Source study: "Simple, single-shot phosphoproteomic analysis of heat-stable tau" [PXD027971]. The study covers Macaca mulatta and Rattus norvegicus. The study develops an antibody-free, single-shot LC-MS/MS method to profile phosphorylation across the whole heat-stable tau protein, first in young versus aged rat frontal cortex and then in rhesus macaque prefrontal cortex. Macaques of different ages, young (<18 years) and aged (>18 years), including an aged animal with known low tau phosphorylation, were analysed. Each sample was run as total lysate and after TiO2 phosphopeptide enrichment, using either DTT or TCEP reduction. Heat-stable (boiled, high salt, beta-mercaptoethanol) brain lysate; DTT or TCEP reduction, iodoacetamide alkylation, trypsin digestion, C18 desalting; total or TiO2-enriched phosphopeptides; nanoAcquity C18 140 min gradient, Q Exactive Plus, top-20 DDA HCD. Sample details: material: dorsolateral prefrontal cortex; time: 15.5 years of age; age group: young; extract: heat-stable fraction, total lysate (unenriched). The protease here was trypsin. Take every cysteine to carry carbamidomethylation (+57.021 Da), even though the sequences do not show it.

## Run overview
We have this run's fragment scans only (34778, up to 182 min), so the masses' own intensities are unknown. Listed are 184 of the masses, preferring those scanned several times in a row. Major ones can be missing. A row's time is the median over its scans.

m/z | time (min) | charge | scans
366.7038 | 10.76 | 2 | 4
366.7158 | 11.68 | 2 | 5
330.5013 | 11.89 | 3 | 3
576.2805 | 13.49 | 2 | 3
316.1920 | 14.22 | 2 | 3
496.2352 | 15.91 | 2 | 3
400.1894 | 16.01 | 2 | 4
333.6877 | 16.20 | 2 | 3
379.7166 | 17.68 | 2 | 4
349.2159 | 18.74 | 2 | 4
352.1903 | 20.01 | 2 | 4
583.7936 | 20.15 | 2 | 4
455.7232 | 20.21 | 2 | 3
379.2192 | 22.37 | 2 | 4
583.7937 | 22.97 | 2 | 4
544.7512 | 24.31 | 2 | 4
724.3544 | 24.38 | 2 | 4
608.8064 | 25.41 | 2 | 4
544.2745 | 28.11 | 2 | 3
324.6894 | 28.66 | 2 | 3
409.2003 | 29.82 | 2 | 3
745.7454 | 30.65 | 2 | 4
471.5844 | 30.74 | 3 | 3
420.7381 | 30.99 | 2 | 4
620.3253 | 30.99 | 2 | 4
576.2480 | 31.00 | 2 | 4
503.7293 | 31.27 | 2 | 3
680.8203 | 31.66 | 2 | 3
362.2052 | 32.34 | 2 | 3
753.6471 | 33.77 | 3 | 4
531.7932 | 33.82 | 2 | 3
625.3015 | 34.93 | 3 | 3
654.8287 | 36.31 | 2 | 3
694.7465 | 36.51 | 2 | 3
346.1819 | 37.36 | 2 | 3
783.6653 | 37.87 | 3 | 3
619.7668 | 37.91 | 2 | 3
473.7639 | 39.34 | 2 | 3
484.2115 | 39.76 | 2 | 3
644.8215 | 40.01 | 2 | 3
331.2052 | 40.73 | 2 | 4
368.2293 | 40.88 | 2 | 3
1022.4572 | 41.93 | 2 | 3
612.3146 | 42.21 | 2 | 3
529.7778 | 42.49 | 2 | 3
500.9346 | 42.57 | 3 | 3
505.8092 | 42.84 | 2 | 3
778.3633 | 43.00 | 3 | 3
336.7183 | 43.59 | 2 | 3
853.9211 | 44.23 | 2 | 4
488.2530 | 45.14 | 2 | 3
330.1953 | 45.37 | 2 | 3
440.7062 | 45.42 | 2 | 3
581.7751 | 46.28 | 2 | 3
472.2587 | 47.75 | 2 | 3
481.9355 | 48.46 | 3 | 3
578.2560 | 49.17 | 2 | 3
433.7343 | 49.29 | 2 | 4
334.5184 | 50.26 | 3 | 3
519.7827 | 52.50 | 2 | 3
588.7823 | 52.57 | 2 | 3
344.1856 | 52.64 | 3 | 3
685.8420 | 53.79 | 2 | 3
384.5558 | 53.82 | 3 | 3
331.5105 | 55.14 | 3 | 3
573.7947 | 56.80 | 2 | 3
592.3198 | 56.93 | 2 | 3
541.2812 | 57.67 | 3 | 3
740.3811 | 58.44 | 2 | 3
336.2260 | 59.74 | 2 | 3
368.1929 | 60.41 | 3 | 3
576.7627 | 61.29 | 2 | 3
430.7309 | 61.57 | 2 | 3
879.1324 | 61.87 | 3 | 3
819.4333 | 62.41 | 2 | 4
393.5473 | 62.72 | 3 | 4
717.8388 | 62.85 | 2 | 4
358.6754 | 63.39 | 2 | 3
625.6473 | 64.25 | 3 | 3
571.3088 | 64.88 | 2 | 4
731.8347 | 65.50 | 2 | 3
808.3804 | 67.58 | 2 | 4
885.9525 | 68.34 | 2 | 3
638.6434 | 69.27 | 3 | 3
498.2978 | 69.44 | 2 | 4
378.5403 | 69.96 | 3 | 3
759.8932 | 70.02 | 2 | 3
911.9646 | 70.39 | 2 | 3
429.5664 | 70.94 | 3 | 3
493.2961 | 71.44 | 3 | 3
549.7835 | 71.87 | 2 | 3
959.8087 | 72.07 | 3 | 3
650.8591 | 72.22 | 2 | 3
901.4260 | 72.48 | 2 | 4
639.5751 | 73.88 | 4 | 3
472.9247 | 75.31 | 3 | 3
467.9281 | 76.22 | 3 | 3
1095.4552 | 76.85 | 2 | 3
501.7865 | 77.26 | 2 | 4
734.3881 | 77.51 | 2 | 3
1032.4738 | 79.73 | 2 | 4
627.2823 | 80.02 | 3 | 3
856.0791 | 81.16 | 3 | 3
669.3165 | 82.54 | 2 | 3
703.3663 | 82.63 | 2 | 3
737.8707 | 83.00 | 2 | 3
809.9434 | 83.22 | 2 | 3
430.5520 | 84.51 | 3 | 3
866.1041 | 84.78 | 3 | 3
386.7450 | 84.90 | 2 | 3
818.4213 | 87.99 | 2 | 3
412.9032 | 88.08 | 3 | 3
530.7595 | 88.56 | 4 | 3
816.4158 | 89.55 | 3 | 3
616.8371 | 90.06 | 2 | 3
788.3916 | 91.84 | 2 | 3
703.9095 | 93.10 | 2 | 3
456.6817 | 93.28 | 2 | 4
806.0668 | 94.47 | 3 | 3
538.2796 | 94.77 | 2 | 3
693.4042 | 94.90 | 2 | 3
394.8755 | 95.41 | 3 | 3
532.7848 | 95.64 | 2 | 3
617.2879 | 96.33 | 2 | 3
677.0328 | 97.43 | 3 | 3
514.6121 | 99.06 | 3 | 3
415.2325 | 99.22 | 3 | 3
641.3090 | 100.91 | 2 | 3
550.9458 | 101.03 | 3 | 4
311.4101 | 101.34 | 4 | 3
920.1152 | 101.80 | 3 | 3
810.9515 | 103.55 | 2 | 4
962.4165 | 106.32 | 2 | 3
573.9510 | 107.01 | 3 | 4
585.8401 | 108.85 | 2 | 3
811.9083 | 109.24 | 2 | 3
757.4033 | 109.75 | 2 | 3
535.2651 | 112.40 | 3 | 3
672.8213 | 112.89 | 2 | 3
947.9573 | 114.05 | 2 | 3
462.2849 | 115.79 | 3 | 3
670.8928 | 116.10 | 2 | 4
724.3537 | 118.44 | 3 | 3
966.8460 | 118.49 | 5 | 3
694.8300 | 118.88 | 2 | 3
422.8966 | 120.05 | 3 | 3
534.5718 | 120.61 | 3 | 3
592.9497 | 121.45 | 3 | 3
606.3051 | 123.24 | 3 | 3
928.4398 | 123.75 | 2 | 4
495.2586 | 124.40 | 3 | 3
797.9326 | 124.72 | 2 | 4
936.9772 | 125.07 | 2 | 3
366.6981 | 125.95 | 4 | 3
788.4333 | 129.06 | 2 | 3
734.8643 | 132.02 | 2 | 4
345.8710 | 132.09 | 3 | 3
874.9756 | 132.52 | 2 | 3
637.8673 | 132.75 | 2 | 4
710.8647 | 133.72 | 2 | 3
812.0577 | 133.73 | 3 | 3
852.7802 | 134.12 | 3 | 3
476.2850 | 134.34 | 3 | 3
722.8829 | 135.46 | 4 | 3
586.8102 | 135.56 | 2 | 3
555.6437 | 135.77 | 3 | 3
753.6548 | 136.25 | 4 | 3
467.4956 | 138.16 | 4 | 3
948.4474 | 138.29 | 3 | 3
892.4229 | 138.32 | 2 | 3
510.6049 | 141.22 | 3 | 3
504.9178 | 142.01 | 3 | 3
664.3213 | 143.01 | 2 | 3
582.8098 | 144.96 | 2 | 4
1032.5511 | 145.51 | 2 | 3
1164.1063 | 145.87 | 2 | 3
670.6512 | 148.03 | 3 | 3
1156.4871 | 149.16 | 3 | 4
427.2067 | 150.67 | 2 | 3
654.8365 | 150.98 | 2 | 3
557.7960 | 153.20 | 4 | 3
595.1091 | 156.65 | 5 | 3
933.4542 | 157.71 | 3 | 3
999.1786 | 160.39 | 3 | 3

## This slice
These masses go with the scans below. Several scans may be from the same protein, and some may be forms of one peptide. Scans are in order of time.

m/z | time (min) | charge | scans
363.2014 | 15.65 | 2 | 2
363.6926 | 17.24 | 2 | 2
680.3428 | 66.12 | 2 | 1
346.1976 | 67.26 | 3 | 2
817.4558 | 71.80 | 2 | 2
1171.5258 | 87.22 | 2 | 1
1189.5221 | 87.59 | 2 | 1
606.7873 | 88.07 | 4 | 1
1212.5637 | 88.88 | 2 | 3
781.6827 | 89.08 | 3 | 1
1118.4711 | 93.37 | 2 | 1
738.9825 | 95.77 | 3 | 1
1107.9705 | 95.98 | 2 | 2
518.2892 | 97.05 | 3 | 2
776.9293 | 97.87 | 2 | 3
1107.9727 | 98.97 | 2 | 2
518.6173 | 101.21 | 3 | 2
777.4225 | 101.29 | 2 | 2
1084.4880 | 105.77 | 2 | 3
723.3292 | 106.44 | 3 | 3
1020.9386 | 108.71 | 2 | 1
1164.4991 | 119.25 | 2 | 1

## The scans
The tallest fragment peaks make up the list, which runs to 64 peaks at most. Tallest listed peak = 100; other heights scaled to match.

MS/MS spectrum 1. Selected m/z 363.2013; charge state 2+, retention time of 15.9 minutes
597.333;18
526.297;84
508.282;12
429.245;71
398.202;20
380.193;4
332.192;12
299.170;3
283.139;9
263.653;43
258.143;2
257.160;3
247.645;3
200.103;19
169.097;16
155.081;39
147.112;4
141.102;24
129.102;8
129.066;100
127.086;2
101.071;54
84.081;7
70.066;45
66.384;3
Ion assignments: y1 +K (147.112), y3 +GQ (332.192), y4 +P (429.245), y5 +P (526.297), y5^2 (263.653), y6 +A (597.333), y6^2 (299.170), b2 +GA (129.066), b3 +A (200.103), y1-H2O (129.102), y2-H2O (257.160), y2-NH3 (258.143), a2 (101.071), int. PG-CO (127.086), int. AP-CO (141.102), int. PG (155.081), int. AP (169.097), int. PGQ (283.139), int. PPGQ (380.193), immonium P (70.066), immonium K-NH3 (84.081)
Assignment: GAAPPGQK (0.99)

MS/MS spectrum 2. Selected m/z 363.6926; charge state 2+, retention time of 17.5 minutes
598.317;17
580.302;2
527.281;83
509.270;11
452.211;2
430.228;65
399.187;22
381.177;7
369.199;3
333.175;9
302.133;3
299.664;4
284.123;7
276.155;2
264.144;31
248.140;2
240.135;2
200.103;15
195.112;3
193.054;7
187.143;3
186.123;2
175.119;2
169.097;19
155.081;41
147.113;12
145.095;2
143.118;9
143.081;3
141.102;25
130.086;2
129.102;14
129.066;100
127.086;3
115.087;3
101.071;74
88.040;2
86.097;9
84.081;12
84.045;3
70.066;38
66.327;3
Against scan 1, the neutral mass is about 0.98 Da heavier. Shared peaks include scan 1's b2, b3 and y1. Moved by the same mass, divided by the ion's charge: that scan's y3 to 333.175, y4 to 430.228, y5 to 527.281, y5^2 to 264.144, y6 to 598.317.
Ion assignments: y1 +K (147.113), y2 +Q[Deamidated] (276.155), y3 +G (333.175), y4 +P (430.228), y5 +P (527.281), y5^2 (264.144), y6 +A (598.317), y6^2 (299.664), b2 +GA (129.066), b3 +A (200.103), y1-H2O (129.102), y1-NH3 (130.086), a2 (101.071), int. AA-CO (115.087), int. PG-CO (127.086), int. AP-CO (141.102), int. AA (143.081), int. PG (155.081), int. AP (169.097), int. PP (195.112), int. AAP (240.135), int. PGQ[Deamidated] (284.123), int. PPGQ[Deamidated] (381.177), immonium P (70.066), immonium K-NH3 (84.081)
Assignment: GAAPPGQ[Deamidated]K (0.99)

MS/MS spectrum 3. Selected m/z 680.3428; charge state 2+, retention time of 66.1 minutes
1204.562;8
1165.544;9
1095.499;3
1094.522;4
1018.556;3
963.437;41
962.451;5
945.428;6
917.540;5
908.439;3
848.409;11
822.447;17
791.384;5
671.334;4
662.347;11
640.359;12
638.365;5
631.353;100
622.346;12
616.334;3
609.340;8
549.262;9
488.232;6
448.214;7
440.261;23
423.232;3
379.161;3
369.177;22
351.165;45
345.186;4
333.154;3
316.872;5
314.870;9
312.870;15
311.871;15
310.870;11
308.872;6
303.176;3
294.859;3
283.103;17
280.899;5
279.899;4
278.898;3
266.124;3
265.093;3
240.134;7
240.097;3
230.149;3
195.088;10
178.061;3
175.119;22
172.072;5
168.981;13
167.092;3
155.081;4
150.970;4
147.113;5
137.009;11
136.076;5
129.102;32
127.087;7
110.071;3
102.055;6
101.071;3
Ion assignments: y1 +R (175.119), y4 +PPA (440.261), y6 +PT (638.365), b3 +SRT (345.186), y4-NH3 (423.232), y10-H3PO4 (1018.556), b8-H3PO4 (822.447), b10-NH3^2 (549.262), precursor-H3PO4^2 (631.353), precursor-H2O^2 (671.334)
Assignment: SRTPS[Phospho]LPTPPAR (0.65) / SRTPSLPT[Phospho]PPAR (0.10) / S[Phospho]RTPSLPTPPAR (0.05)
Too few site-determining ions to place the modification firmly.

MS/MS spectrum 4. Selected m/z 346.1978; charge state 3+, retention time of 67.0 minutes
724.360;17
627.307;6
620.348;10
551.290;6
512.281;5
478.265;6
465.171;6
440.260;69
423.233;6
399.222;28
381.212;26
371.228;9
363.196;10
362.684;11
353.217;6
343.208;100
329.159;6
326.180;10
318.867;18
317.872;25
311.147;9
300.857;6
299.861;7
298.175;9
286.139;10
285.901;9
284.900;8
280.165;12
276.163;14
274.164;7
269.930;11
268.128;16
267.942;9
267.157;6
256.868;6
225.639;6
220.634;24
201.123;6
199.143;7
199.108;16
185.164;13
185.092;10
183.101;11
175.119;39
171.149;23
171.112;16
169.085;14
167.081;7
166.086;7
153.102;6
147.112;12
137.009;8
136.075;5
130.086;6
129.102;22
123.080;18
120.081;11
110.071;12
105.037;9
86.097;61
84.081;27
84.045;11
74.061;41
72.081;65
Ion assignments: y1 +R (175.119), y3 +PA (343.208), y4 +P (440.260), y4^2 (220.634), y8^3 (280.165), b2 +TP (199.108), b3 +S (286.139), b4 +L (399.222), y3-NH3 (326.180), y4-NH3 (423.233), y6-H2O (620.348), b3-H2O (268.128), b4-H2O (381.212), b5-H2O (478.265), a1 (74.061), a2 (171.112), a4 (371.228), int. PS-H2O (167.081), int. PS (185.092), int. SL (201.123), int. PSL (298.175), immonium L/I (86.097)
Assignment: TPSLPTPPAR (0.99)

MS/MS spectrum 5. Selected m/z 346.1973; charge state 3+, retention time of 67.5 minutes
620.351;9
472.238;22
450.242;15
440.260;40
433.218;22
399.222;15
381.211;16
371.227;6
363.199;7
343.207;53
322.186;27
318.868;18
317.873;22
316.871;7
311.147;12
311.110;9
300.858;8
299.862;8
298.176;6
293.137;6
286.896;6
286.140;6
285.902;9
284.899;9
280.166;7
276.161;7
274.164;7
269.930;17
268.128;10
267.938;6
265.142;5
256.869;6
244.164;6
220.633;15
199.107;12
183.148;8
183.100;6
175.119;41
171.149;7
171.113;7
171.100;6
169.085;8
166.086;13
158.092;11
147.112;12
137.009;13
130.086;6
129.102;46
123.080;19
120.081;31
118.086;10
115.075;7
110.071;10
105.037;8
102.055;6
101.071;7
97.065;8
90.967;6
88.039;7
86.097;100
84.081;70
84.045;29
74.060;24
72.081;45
The same precursor as scan 4. Shared peaks include that scan's b2, b3, b4, y1, y3, y4 and y4^2.
Ion assignments: y1 +R (175.119), y3 +PA (343.207), y4 +P (440.260), y4^2 (220.633), b2 +TP (199.107), b3 +S (286.140), b4 +L (399.222), y1-NH3 (158.092), y6-H2O (620.351), b3-H2O (268.128), b4-H2O (381.211), a1 (74.060), a2 (171.113), a4 (371.227), int. PSL-H2O (280.166), int. PSL (298.176), immonium L/I (86.097)
Assignment: TPSLPTPPAR (0.99)

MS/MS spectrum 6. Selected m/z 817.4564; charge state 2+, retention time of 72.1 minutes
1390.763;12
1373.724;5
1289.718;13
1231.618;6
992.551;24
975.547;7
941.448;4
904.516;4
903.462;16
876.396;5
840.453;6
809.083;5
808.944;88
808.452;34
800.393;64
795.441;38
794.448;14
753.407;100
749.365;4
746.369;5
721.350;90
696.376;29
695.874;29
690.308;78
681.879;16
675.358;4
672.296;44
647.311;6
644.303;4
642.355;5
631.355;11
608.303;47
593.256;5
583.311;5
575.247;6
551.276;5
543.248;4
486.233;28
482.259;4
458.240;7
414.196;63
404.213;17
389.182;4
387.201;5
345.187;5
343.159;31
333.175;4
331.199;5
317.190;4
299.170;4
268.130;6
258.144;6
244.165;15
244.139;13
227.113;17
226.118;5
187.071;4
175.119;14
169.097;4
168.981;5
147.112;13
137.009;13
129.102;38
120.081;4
Ion assignments: y1 +K (147.112), y2 +P (244.165), y7 (794.448), y9 +PT (992.551), y12 +PSL (1289.718), b2 +SR (244.139), b3 +T (345.187), b6 +PSL (642.355), b8 +PT (840.453), b12^2 (631.355), b13^2 +E (695.874), y1-H2O (129.102), b2-NH3 (227.113), b13-NH3 (1373.724), a3 (317.190), precursor-H2O^2 (808.452), precursor-NH3^2 (808.944), b13^2 isotope (696.376)
Assignment: SRTPSLPTPPAREPK (0.99)

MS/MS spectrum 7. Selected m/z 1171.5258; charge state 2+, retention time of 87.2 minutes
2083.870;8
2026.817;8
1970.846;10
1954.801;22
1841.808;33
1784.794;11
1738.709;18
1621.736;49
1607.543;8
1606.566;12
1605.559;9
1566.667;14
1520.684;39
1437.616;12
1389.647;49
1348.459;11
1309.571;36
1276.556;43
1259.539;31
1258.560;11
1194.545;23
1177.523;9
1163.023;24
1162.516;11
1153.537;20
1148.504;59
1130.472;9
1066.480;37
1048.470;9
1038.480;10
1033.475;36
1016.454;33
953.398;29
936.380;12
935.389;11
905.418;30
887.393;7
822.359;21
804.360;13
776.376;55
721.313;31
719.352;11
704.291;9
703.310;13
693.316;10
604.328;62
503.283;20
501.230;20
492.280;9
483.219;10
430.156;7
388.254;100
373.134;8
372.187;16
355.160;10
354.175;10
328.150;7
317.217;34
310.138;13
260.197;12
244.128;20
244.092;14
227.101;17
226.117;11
Ion assignments: y2 +LK (260.197), y3 +G (317.217), y4 +A (388.254), y5 +D (503.283), y6 +T (604.328), y7 +D (719.352), y8 +G (776.376), y9 +E (905.418), y10 +Q (1033.475), y11 +D (1148.504), y12 +Q (1276.556), y13 +L (1389.647), y14 +M (1520.684), y15 +T (1621.736), y16 +Y (1784.794), y17 +G (1841.808), y18 +E (1970.846), b2 +KD (244.128), b3 +Q (372.187), b4 +E (501.230), b6 +GY (721.313), b7 +T (822.359), b8 +M (953.398), b9 +L (1066.480), b10 +Q (1194.545), b11 +D (1309.571), b12 +Q (1437.616), b13 +E (1566.667), b15 +GD (1738.709), b17 +TD (1954.801), y10-NH3 (1016.454), y12-H2O (1258.560), y12-NH3 (1259.539), b2-H2O (226.117), b2-NH3 (227.101), b3-H2O (354.175), b3-NH3 (355.160), b4-H2O (483.219), b6-H2O (703.310), b6-NH3 (704.291), b7-H2O (804.360), b8-H2O (935.389), b8-NH3 (936.380), b9-H2O (1048.470), b10-NH3 (1177.523), a6 (693.316), precursor-H2O^2 (1162.516), precursor-NH3^2 (1163.023), int. DQ (244.092), int. DQE (373.134), int. DQEG (430.156)
Assignment: KDQEGYTMLQDQEGDTDAGLK (0.99)

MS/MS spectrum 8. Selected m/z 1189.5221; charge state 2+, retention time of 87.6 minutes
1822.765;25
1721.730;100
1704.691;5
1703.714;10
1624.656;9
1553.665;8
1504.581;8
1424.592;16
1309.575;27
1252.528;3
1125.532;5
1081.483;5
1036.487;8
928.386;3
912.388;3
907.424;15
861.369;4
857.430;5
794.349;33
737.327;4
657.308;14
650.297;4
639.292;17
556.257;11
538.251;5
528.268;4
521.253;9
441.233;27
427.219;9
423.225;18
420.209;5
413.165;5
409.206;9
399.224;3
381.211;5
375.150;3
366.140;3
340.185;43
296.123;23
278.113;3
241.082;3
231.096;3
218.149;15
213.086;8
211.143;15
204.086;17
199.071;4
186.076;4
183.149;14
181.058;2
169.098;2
Ion assignments: y2 +AK (218.149), y4 +SD (420.209), y5 +T (521.253), y6 +E (650.297), y7 +S (737.327), y8 +G (794.349), y9 +L (907.424), y10 +E (1036.487), y13 +GSE (1309.575), y14 +D (1424.592), y15 +E (1553.665), y16 +A (1624.656), y17 +P (1721.730), y17^2 (861.369), y18 +T (1822.765), y21^2 +PLQ[Deamidated] (1081.483), b4 (427.219), b5 +Q[Deamidated] (556.257), b6 +T (657.308), y17-H2O (1703.714), y17-NH3 (1704.691), b2-H2O (199.071), b3-H2O (296.123), b4-H2O (409.206), b5-H2O (538.251), b6-H2O (639.292), a4 (399.224), a5 (528.268), int. PA (169.098), int. PL-CO (183.149), int. PL (211.143), int. Q[Deamidated]T-H2O (213.086), int. Q[Deamidated]T (231.096), int. PLQ[Deamidated] (340.185), int. GSET (375.150), int. PAED (413.165), int. PLQ[Deamidated]T (441.233)
Assignment: ESPLQ[Deamidated]TPAEDGSEELGSETSDAK (0.99)

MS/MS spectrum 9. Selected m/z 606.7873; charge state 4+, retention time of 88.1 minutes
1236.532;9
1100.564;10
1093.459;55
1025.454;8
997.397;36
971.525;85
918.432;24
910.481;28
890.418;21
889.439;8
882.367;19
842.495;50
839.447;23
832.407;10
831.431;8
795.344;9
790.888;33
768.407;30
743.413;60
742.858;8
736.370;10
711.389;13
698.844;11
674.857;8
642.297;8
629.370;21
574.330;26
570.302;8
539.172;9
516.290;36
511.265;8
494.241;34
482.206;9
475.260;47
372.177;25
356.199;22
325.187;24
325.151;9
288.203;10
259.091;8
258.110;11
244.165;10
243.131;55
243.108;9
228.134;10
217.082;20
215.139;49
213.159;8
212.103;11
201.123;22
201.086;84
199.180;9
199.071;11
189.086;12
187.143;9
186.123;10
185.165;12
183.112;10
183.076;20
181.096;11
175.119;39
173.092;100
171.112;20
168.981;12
Ion assignments: y1 +R (175.119), y4 +TQA (475.260), y5 +V (574.330), y6 +H (711.389), y6^2 (356.199), y7 +G (768.407), y8 +A (839.447), y9 +A (910.481), y12^2 +EDE (642.297), y13^2 +L (698.844), y15^2 +PS (790.888), b2 +AE (201.086), y10-H2O^2 (511.265), y16-H2O^2 (832.407), y17-NH3^2 (890.418), y18-H2O^2 (918.432), b2-H2O (183.076), a2 (173.092), int. GIG (228.134), int. EAG (258.110)
Assignment: AEEAGIGDTPSLEDEAAGHVTQAR (0.90)

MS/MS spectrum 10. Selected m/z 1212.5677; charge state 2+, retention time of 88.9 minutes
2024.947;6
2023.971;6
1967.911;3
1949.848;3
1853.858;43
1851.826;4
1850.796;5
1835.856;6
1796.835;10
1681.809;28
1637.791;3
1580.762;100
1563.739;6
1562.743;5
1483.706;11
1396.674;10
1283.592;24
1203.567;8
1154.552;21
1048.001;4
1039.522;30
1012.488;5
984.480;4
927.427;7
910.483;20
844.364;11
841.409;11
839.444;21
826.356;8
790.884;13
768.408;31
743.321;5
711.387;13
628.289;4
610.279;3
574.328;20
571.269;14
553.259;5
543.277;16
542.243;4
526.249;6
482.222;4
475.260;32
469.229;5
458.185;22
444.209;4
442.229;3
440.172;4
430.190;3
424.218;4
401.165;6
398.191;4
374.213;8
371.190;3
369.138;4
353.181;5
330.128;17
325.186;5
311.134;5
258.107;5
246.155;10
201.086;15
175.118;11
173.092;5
The same neutral mass as scan 9, in a different charge state. The peaks in common include that scan's y1, y4, y5, y6, y7, y8, y9 and y15^2.
Ion assignments: y1 +R (175.118), y2 +A (246.155), y3 +Q (374.213), y4 +T (475.260), y5 +V (574.328), y6 +H (711.387), y7 +G (768.408), y8 +A (839.444), y9 +A (910.483), y10 +E (1039.522), y11 +D (1154.552), y12 +E (1283.592), y13 +L (1396.674), y14 +S (1483.706), y15 +P (1580.762), y15^2 (790.884), y16 +T (1681.809), y16^2 (841.409), y17 +D (1796.835), y18 +G (1853.858), y18^2 (927.427), y20 +GI (2023.971), y20^2 (1012.488), y21^2 +A (1048.001), b2 +AE (201.086), b3 +E (330.128), b4 +A (401.165), b5 +G (458.185), b6 +I (571.269), b7 +G (628.289), b8 +D (743.321), b9 +T (844.364), b19 (1850.796), b20 +V (1949.848), y15-H2O (1562.743), y15-NH3 (1563.739), y18-H2O (1835.856), b5-H2O (440.172), b6-H2O (553.259), b7-H2O (610.279), b9-H2O (826.356), a2 (173.092), a5 (430.190), a6 (543.277), precursor-H2O^2 (1203.567), int. EAG (258.107), int. EAGI (371.190), int. PSLED (542.243)
Assignment: AEEAGIGDTPSLEDEAAGHVTQAR (0.99)

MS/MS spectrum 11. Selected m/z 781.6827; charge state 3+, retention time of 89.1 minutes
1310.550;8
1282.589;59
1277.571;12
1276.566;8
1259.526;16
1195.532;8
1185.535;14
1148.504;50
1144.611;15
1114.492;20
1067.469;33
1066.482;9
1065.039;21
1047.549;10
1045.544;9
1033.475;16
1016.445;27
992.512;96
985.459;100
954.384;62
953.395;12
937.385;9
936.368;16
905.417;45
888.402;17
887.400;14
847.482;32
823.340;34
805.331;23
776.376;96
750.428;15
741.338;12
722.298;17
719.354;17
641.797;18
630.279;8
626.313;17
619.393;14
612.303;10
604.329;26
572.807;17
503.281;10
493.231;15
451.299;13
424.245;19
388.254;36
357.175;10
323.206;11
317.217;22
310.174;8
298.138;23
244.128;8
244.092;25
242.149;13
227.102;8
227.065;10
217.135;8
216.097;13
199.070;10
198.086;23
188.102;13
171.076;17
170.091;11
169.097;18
Against scan 7, this peptide measures about 0.99 Da heavier. Shared peaks include scan 7's y5, y6, y7, y8, y9, y10, y11 and y12. Moved by the same mass: scan 7's b6 to 722.298, b7 to 823.340, b8 to 954.384, b9 to 1067.469, b10 to 1195.532.
Ion assignments: y3 +GLK (317.217), y4 +A (388.254), y5 +D (503.281), y6 +T (604.329), y7 +D (719.354), y8 +G (776.376), y9 +E (905.417), y10 +Q (1033.475), y11 +D (1148.504), y12 +Q (1276.566), b2 +KD (244.128), b6 (722.298), b7 +T (823.340), b8 +M (954.384), b9 +L (1067.469), b10 +Q (1195.532), b11 +D (1310.550), y9-H2O (887.400), y10-NH3 (1016.445), y12-NH3 (1259.526), b2-NH3 (227.102), b7-H2O (805.331), b8-H2O (936.368), int. QD-CO (216.097), int. LQ (242.149), int. QD (244.092), int. LQD (357.175), y12 isotope (1277.571)
Assignment: KDQ[Deamidated]EGYTMLQDQEGDTDAGLK (0.90)

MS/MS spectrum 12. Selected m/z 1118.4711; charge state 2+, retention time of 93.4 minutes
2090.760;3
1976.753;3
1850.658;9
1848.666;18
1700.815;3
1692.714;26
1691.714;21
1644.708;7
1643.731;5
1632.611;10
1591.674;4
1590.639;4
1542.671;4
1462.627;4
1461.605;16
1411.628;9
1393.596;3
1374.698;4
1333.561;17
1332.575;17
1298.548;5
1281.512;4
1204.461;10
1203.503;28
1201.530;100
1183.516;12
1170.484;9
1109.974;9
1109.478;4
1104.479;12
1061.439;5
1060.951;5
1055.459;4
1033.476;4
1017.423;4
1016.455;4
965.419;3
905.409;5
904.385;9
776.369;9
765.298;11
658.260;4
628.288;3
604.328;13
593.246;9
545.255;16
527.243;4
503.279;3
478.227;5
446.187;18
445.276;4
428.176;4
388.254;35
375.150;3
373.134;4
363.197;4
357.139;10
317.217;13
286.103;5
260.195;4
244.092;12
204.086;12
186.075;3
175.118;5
Compared with scan 7, the neutral mass is about 106.11 Da lighter. The peaks in common include scan 7's y2, y3, y4, y5, y6, y8, y9 and y10. Moved by the same mass: that scan's b15 to 1632.611 (b14 here), b17 to 1848.666 (b16 here).
Ion assignments: y2 +LK (260.195), y3 +G (317.217), y4 +A (388.254), y5 +D (503.279), y6 +T (604.328), y8 +GD (776.369), y9 +E (905.409), y10 +Q (1033.476), y11 +D[Cation:Na] (1170.484), y12 +Q (1298.548), y13 +L (1411.628), y14 +M (1542.671), y15 +T (1643.731), y19^2 (1060.951), b2 +DQ (244.092), b3 +E (373.134), b14 (1632.611), b16 +TD (1848.666), b18 +AG (1976.753), y10-NH3 (1016.455), y12-NH3 (1281.512)
Assignment: DQEGYTMLQDQEGDTDAGLK, carrying a sodium ion in place of a proton (+21.982 Da) at an undetermined site (0.90)

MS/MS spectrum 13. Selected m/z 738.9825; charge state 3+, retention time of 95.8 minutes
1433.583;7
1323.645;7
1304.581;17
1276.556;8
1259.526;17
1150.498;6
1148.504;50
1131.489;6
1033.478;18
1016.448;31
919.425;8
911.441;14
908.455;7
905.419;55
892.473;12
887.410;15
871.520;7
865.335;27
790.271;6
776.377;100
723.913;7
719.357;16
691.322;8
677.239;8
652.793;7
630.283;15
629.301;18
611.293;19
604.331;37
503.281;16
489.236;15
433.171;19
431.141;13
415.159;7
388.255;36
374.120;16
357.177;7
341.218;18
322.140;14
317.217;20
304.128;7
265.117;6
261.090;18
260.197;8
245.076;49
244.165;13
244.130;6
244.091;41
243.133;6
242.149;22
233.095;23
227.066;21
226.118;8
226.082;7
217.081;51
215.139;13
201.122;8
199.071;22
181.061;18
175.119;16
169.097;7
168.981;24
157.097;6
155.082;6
Compared with scan 11, the neutral mass is about 128.10 Da lighter. Recurring here: scan 11's y5, y6, y7, y8, y9, y10, y11 and y12.
Ion assignments: y2 +LK (260.197), y3 +G (317.217), y4 +A (388.255), y5 +D (503.281), y6 +T (604.331), y7 +D (719.357), y8 +G (776.377), y9 +E (905.419), y10 +Q (1033.478), y11 +D (1148.504), y12 +Q (1276.556), b2 +DQ[Deamidated] (245.076), b3 +E (374.120), b4 +G (431.141), y9-H2O (887.410), y10-NH3 (1016.448), y11-NH3 (1131.489), y12-NH3 (1259.526), b2-H2O (227.066), b6-H2O (677.239), a2 (217.081), int. TM (233.095), int. LQ (242.149), int. QD (244.091), int. YT (265.117), int. GYT-H2O (304.128), int. GYT (322.140), int. LQD (357.177)
Assignment: DQ[Deamidated]EGYTMLQDQEGDTDAGLK (0.80)

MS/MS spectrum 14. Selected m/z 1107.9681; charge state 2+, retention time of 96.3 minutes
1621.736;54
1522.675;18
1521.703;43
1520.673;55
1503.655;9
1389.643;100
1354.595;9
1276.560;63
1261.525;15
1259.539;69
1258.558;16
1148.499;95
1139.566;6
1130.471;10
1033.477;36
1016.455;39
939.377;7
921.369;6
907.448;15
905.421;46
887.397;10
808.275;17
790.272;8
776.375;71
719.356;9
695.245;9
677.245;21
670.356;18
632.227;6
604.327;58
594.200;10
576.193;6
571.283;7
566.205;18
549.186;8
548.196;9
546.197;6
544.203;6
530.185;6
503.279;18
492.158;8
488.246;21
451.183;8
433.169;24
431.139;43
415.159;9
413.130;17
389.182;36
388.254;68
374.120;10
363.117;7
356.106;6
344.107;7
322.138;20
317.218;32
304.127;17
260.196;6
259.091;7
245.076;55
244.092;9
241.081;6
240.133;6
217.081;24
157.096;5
Compared with scan 11, this peptide measures about 128.10 Da lighter. Shared peaks include scan 11's y5, y6, y7, y8, y9, y10, y11 and y12. Moved by the same mass: that scan's b6 to 594.200 (b5 here), b7 to 695.245 (b6 here), b9 to 939.377 (b8 here).
Ion assignments: y2 +LK (260.196), y3 +G (317.218), y4 +A (388.254), y5 +D (503.279), y6 +T (604.327), y7 +D (719.356), y8 +G (776.375), y9 +E (905.421), y10 +Q (1033.477), y11 +D (1148.499), y12 +Q (1276.560), y13 +L (1389.643), y14 +M (1520.673), y15 +T (1621.736), b2 +DQ[Deamidated] (245.076), b3 +E (374.120), b4 +G (431.139), b5 +Y (594.200), b6 +T (695.245), b8 +ML (939.377), y9-H2O (887.397), y10-NH3 (1016.455), y12-H2O (1258.558), y12-NH3 (1259.539), y14-NH3 (1503.655), b3-H2O (356.106), b4-H2O (413.130), b5-H2O (576.193), b6-H2O (677.245), b7-H2O (808.275), b8-H2O (921.369), a2 (217.081), a5 (566.205), int. Q[Deamidated]E-H2O (241.081), int. QD (244.092), int. Q[Deamidated]E (259.091), int. GYT-H2O (304.127), int. GYT (322.138), int. EGYT (451.183)
Assignment: DQ[Deamidated]EGYTMLQDQEGDTDAGLK (0.98)

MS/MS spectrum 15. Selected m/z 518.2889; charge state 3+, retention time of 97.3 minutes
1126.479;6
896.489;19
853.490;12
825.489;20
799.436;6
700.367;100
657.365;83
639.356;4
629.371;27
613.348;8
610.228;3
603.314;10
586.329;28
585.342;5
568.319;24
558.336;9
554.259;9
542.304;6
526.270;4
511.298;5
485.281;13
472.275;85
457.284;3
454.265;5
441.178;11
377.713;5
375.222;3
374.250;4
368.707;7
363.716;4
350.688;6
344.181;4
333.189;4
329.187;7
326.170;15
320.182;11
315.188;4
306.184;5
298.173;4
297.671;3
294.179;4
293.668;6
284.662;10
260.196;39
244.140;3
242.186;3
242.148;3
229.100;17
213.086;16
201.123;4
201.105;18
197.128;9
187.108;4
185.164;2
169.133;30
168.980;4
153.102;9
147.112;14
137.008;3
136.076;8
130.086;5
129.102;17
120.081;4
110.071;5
Ion assignments: y1 +K (147.112), y2 +L (260.196), y3 +D (375.222), y4 +P (472.275), y5 +M (603.314), y6 +P (700.367), y6^2 (350.688), y7 +V (799.436), y8 +P (896.489), b2 +SR (244.140), b4 +LQ (485.281), b5 +T (586.329), b5^2 (293.668), b6 +A (657.365), b6^2 (329.187), b7^2 +P (377.713), b8 +V (853.490), y1-H2O (129.102), y1-NH3 (130.086), y2-H2O (242.186), y4-H2O (454.265), b5-H2O (568.319), b5-H2O^2 (284.662), b6-H2O (639.356), b6-H2O^2 (320.182), b7-H2O^2 (368.707), a4 (457.284), a5 (558.336), a6 (629.371), a8 (825.489), int. PV-CO (169.133), int. PV (197.128), int. PM-CO (201.105), int. PD (213.086), int. PM (229.100), int. LQ (242.148), int. PVP (294.179), int. PDL (326.170), int. PMPD (441.178), int. PMPDL (554.259)
Assignment: SRLQTAPVPMPDLK (0.99)

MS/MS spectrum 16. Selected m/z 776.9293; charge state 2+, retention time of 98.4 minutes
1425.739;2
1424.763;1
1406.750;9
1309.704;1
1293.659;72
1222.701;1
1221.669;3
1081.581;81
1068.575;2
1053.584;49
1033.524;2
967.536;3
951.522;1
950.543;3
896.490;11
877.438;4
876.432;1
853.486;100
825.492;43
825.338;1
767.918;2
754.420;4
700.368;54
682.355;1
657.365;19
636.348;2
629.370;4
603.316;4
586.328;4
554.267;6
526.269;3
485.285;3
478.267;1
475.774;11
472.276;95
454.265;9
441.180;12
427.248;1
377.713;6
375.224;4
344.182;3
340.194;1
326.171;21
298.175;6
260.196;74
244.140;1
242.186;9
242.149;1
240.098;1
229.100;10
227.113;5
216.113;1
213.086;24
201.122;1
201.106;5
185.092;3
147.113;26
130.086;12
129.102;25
The same neutral mass as scan 15, at another charge. The peaks in common include scan 15's b8, y1, y2, y3, y4, y5, y6 and y8.
Ion assignments: y1 +K (147.113), y2 +L (260.196), y3 +D (375.224), y4 +P (472.276), y5 +M (603.316), y6 +P (700.368), y8 +PV (896.490), y10 +TA (1068.575), b2 +SR (244.140), b4 +LQ (485.285), b5 +T (586.328), b6 +A (657.365), b7 +P (754.420), b7^2 (377.713), b8 +V (853.486), b8^2 (427.248), b9 +P (950.543), b9^2 (475.774), b10 +M (1081.581), b12 +PD (1293.659), b13 +L (1406.750), y1-H2O (129.102), y1-NH3 (130.086), y2-H2O (242.186), y4-H2O (454.265), y6-H2O (682.355), b2-NH3 (227.113), b3-NH3 (340.194), a6 (629.370), a8 (825.492), a10 (1053.584), precursor-H2O^2 (767.918), int. PD-CO (185.092), int. PM-CO (201.106), int. PD (213.086), int. PM (229.100), int. LQ (242.149), int. PDL (326.171), int. PMPD (441.180), int. PMPDL (554.267)
Assignment: SRLQTAPVPMPDLK (0.99)

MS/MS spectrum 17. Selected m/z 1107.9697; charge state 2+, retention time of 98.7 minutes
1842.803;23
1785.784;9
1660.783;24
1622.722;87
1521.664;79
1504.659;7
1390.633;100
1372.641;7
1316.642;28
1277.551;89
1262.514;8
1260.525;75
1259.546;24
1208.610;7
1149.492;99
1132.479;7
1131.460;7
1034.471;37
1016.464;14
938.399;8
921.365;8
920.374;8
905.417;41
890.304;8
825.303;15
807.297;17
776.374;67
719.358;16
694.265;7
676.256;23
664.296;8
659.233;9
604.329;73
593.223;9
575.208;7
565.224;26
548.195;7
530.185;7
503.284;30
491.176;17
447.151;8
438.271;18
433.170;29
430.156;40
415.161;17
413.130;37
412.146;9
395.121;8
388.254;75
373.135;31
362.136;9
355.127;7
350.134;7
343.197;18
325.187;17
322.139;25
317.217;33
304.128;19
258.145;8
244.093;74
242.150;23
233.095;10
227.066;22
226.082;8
The same precursor as scan 14, but 2 min later. A modification may sit on another residue here, which would move the fragments between the two sites. Shared peaks include that scan's y3, y4, y5, y6, y7, y8 and y9.
Ion assignments: y3 +GLK (317.217), y4 +A (388.254), y5 +D (503.284), y6 +T (604.329), y7 +D (719.358), y8 +G (776.374), y9 +E (905.417), y10 +Q[Deamidated] (1034.471), y11 +D (1149.492), y12 +Q (1277.551), y13 +L (1390.633), y14 +M (1521.664), y15 +T (1622.722), y16 +Y (1785.784), y17 +G (1842.803), b2 +DQ (244.093), b3 +E (373.135), b4 +G (430.156), b5 +Y (593.223), b6 +T (694.265), b7 +M (825.303), b8 +L (938.399), y10-H2O (1016.464), y11-NH3 (1132.479), y12-H2O (1259.546), y12-NH3 (1260.525), y13-H2O (1372.641), y14-NH3 (1504.659), b2-H2O (226.082), b2-NH3 (227.066), b3-H2O (355.127), b4-H2O (412.146), b4-NH3 (413.130), b5-H2O (575.208), b6-H2O (676.256), b7-H2O (807.297), b8-H2O (920.374), b8-NH3 (921.365), a5 (565.224), int. TM (233.095), int. LQ (242.150), int. GYT-H2O (304.128), int. GYT (322.139), int. EGY (350.134)
Assignment: DQEGYTMLQDQ[Deamidated]EGDTDAGLK (0.99)

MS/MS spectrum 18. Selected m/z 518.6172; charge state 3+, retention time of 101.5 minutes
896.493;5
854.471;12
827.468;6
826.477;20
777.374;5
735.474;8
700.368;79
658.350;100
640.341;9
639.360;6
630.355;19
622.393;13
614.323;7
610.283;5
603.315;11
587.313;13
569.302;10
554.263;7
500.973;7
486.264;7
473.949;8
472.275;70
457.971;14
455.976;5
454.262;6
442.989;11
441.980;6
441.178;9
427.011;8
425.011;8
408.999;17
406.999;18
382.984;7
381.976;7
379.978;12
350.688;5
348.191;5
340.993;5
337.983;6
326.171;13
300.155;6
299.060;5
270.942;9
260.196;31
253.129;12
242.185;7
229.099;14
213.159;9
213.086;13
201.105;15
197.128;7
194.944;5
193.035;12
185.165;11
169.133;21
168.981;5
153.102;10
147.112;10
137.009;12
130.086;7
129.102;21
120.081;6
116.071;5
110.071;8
Compared with scan 15, the neutral mass is about 0.98 Da heavier. Shared peaks include scan 15's y1, y2, y4, y5, y6, y6^2 and y8. Shifted by that mass: scan 15's b4 to 486.264, b5 to 587.313, b6 to 658.350, b8 to 854.471.
Ion assignments: y1 +K (147.112), y2 +L (260.196), y4 +PD (472.275), y5 +M (603.315), y6 +P (700.368), y6^2 (350.688), y8 +PV (896.493), b4 (486.264), b5 +T (587.313), b6 +A (658.350), b8 +PV (854.471), y1-H2O (129.102), y1-NH3 (130.086), y2-H2O (242.185), y4-H2O (454.262), b5-H2O (569.302), b6-H2O (640.341), a6 (630.355), a8 (826.477), int. PV-CO (169.133), int. PV (197.128), int. PM-CO (201.105), int. PD (213.086), int. PM (229.099), int. PDL (326.171), int. PMPD (441.178), int. PMPDL (554.263)
Assignment: SRLQ[Deamidated]TAPVPMPDLK (0.95)

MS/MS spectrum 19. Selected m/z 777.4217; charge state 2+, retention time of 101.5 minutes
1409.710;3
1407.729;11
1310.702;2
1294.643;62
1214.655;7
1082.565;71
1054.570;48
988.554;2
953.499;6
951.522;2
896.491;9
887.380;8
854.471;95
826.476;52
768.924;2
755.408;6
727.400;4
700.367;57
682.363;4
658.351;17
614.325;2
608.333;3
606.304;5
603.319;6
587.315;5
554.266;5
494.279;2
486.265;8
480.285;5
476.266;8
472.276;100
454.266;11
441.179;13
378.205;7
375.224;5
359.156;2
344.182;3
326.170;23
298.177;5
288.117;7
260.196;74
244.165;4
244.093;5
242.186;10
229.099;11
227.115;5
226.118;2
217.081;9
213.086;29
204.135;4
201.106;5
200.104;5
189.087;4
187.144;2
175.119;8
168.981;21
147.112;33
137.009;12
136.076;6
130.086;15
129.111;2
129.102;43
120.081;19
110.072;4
Same neutral mass as scan 18, at another charge and at about the same time. Shared peaks include scan 18's b6, b8, y1, y2, y4, y5, y6 and y8.
Ion assignments: y1 +K (147.112), y2 +L (260.196), y3 +D (375.224), y4 +P (472.276), y5 +M (603.319), y6 +P (700.367), y8 +PV (896.491), y12 (1310.702), b4 (486.265), b5 +T (587.315), b6 +A (658.351), b7 +P (755.408), b7^2 (378.205), b8 +V (854.471), b9 +P (951.522), b9^2 (476.266), b10 +M (1082.565), b12 +PD (1294.643), b13 +L (1407.729), y1-H2O (129.102), y1-NH3 (130.086), y2-H2O (242.186), y4-H2O (454.266), y6-H2O (682.363), b2-NH3 (227.115), a8 (826.476), a10 (1054.570), int. PM-CO (201.106), int. PD (213.086), int. PM (229.099), int. PDL (326.170), int. LQ[Deamidated]T (344.182), int. PMPD (441.179), int. PMPDL (554.266)
Assignment: SRLQ[Deamidated]TAPVPMPDLK (0.98)

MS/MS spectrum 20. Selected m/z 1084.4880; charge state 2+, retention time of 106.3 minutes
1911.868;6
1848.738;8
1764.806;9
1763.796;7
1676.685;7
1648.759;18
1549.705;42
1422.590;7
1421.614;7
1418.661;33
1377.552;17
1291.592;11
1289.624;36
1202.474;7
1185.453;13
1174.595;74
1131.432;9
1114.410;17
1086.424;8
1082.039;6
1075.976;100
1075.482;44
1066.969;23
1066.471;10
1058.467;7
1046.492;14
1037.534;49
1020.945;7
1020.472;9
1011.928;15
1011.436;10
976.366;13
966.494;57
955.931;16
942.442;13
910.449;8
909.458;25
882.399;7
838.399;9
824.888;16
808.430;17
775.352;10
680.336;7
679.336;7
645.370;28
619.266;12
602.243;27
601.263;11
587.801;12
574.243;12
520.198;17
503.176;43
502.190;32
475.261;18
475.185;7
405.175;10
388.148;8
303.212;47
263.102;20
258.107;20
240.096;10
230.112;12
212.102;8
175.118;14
Ion assignments: y2 +RK (303.212), y4 +GD (475.261), y6 +GL (645.370), y7 +Y (808.430), y9 +GT (966.494), y10 +A (1037.534), y11 +H (1174.595), y11^2 (587.801), y12 +D (1289.624), y13 +E (1418.661), y14 +M (1549.705), y14^2 (775.352), y15 +V (1648.759), y15^2 (824.888), y16 +D (1763.796), y16^2 (882.399), y17^2 +F (955.931), y18^2 +E (1020.472), b2 +QE (258.107), b3 +F (405.175), b4 +D (520.198), b5 +V (619.266), b9 (1131.432), b10 +A (1202.474), b18^2 (1011.436), y18-NH3^2 (1011.928), b2-H2O (240.096), b3-NH3 (388.148), b4-H2O (502.190), b4-NH3 (503.176), b5-H2O (601.263), b5-NH3 (602.243), b8-H2O (976.366), b9-NH3 (1114.410), b10-NH3 (1185.453), b15-NH3 (1676.685), b17-NH3 (1848.738), a2 (230.112), precursor-H2O^2 (1075.482), precursor-NH3^2 (1075.976), int. FD (263.102), int. DVME (475.185), y16 isotope (1764.806)
Assignment: QEFDVMEDHAGTYGLGDRK (0.99)

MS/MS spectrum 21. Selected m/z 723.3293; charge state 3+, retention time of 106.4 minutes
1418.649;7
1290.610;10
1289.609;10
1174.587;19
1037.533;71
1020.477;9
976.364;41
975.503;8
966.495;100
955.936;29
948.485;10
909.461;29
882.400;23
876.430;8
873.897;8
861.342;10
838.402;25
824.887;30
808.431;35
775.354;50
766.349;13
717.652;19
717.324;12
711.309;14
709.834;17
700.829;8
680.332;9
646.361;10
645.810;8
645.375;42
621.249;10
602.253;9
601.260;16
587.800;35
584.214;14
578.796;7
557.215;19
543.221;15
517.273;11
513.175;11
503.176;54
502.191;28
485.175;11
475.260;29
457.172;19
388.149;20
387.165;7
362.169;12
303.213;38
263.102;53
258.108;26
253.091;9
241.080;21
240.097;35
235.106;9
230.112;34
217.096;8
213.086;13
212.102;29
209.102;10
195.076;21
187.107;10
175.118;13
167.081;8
Same neutral mass as scan 20, in a different charge state and at about the same time. Recurring here: scan 20's y11, y11^2, y12, y13, y14^2, y15^2, y16^2 and y17^2.
Ion assignments: y2 +RK (303.213), y4 +GD (475.260), y7 +YGL (808.431), y9 +GT (966.495), y10 +A (1037.533), y11 +H (1174.587), y11^2 (587.800), y12 +D (1289.609), y13 +E (1418.649), y13^2 (709.834), y14^2 +M (775.354), y15^2 +V (824.887), y16^2 +D (882.400), y17^2 +F (955.936), b2 +QE (258.108), y9-H2O (948.485), y11-H2O^2 (578.796), y13-H2O^2 (700.829), y14-H2O^2 (766.349), b2-H2O (240.097), b2-NH3 (241.080), b3-H2O (387.165), b3-NH3 (388.149), b4-H2O (502.191), b4-NH3 (503.176), b5-H2O (601.260), b7-H2O (861.342), b8-H2O (976.364), b9-H2O^2 (557.215), b11-H2O^2 (621.249), a2 (230.112), precursor-H2O^3 (717.324), precursor-NH3^3 (717.652), int. HA (209.102), int. FD-CO (235.106), int. DH (253.091), int. FD (263.102), int. FDV (362.169), int. MEDH (513.175), y12 isotope (1290.610)
Assignment: QEFDVMEDHAGTYGLGDRK (0.99)

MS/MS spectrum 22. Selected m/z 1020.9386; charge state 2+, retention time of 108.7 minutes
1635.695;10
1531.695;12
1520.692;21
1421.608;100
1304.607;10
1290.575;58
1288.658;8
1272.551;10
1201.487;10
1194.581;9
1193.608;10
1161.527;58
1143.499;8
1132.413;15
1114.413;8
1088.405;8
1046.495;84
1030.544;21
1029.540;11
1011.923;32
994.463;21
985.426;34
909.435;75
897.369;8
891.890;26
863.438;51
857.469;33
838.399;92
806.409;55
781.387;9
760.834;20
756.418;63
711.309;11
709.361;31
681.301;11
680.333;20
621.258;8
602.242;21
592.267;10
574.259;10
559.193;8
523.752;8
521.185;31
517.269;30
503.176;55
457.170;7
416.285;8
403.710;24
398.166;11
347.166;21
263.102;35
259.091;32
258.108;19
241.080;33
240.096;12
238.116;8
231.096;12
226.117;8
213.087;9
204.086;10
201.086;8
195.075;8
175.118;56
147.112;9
Ion assignments: y1 +R (175.118), y3 +GD (347.166), y5 +GL (517.269), y6 +Y (680.333), y7 +T (781.387), y8 +G (838.399), y9 +A (909.435), y10 +H (1046.495), y10^2 (523.752), y11 +D (1161.527), y12 +E (1290.575), y13 +M (1421.608), y13^2 (711.309), y14 +V (1520.692), y14^2 (760.834), y15 +D (1635.695), y16^2 +F (891.890), b2 +Q[Deamidated]E (259.091), b4 +FD (521.185), b9 (1132.413), b10^2 +A (602.242), y11-H2O (1143.499), y12-H2O (1272.551), b2-H2O (241.080), b4-H2O (503.176), b9-H2O (1114.413), a2 (231.096), precursor-H2O^2 (1011.923), int. FD (263.102)
Assignment: Q[Deamidated]EFDVMEDHAGTYGLGDR (0.70) / QEFDVMEDHAGTYGLGDR via the M+1 peak (0.30)
A deamidated peptide is hard to tell from a heavier isotope of the unmodified one.

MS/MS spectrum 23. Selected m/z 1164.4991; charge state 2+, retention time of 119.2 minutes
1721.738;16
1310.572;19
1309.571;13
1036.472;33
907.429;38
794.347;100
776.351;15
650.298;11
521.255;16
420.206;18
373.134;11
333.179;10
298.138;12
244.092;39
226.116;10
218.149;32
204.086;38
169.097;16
Ion assignments: y2 +AK (218.149), y3 +D (333.179), y4 +S (420.206), y5 +T (521.255), y6 +E (650.298), y8 +GS (794.347), y9 +L (907.429), y10 +E (1036.472), y13 +GSE (1309.571), y17 (1721.738), y8-H2O (776.351), int. PA (169.097), int. PAE (298.138), int. AEDG (373.134), y13 isotope (1310.572)
Assignment: S[Phospho]PLQTPAEDGSEELGSETSDAK (0.45) / SPLQT[Phospho]PAEDGSEELGSETSDAK (0.45)
Too few site-determining ions to place the modification firmly.

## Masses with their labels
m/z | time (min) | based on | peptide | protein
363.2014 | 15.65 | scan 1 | GAAPPGQK | MAPT
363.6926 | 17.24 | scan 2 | GAAPPGQ[Deamidated]K | MAPT
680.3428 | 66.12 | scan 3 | SRTPS[Phospho]LPTPPAR (site uncertain) | MAPT
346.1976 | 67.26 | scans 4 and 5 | TPSLPTPPAR | MAPT
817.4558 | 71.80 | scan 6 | SRTPSLPTPPAREPK | MAPT
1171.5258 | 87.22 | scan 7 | KDQEGYTMLQDQEGDTDAGLK | MAPT
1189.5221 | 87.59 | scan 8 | ESPLQ[Deamidated]TPAEDGSEELGSETSDAK | MAPT
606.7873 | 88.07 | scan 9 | AEEAGIGDTPSLEDEAAGHVTQAR | MAPT
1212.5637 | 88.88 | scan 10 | AEEAGIGDTPSLEDEAAGHVTQAR | MAPT
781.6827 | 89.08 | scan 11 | KDQ[Deamidated]EGYTMLQDQEGDTDAGLK | MAPT
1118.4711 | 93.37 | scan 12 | DQEGYTMLQDQEGDTDAGLK and a sodium ion in place of a proton (+21.982 Da), position not fixed by the fragments | MAPT
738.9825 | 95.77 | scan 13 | DQ[Deamidated]EGYTMLQDQEGDTDAGLK (uncertain) | MAPT, if the peptide is right
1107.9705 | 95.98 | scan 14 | DQ[Deamidated]EGYTMLQDQEGDTDAGLK | MAPT
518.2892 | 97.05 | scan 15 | SRLQTAPVPMPDLK | MAPT
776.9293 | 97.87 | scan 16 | SRLQTAPVPMPDLK | MAPT
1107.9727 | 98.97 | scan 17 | DQEGYTMLQDQ[Deamidated]EGDTDAGLK | MAPT
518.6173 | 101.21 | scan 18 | SRLQ[Deamidated]TAPVPMPDLK | MAPT
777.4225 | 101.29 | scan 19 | SRLQ[Deamidated]TAPVPMPDLK | MAPT
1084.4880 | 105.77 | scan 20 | QEFDVMEDHAGTYGLGDRK | MAPT
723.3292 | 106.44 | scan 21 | QEFDVMEDHAGTYGLGDRK | MAPT
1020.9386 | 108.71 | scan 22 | Q[Deamidated]EFDVMEDHAGTYGLGDR (uncertain) | MAPT
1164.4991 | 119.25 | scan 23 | S[Phospho]PLQTPAEDGSEELGSETSDAK (site uncertain) | MAPT

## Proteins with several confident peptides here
- Scans 1, 2, 3, 4, 5, 6, 7, 8, 9, 10, 11, 12, 14, 15, 16, 17, 18, 19, 20, 21, 22 and 23: 12 peptides of Microtubule-associated protein tau (MAPT, P57786). These scans cover residues 6-67, 103-126, 156-163, 228-242 and 259-272 of its 459 residues. Scan 13 may belong here too.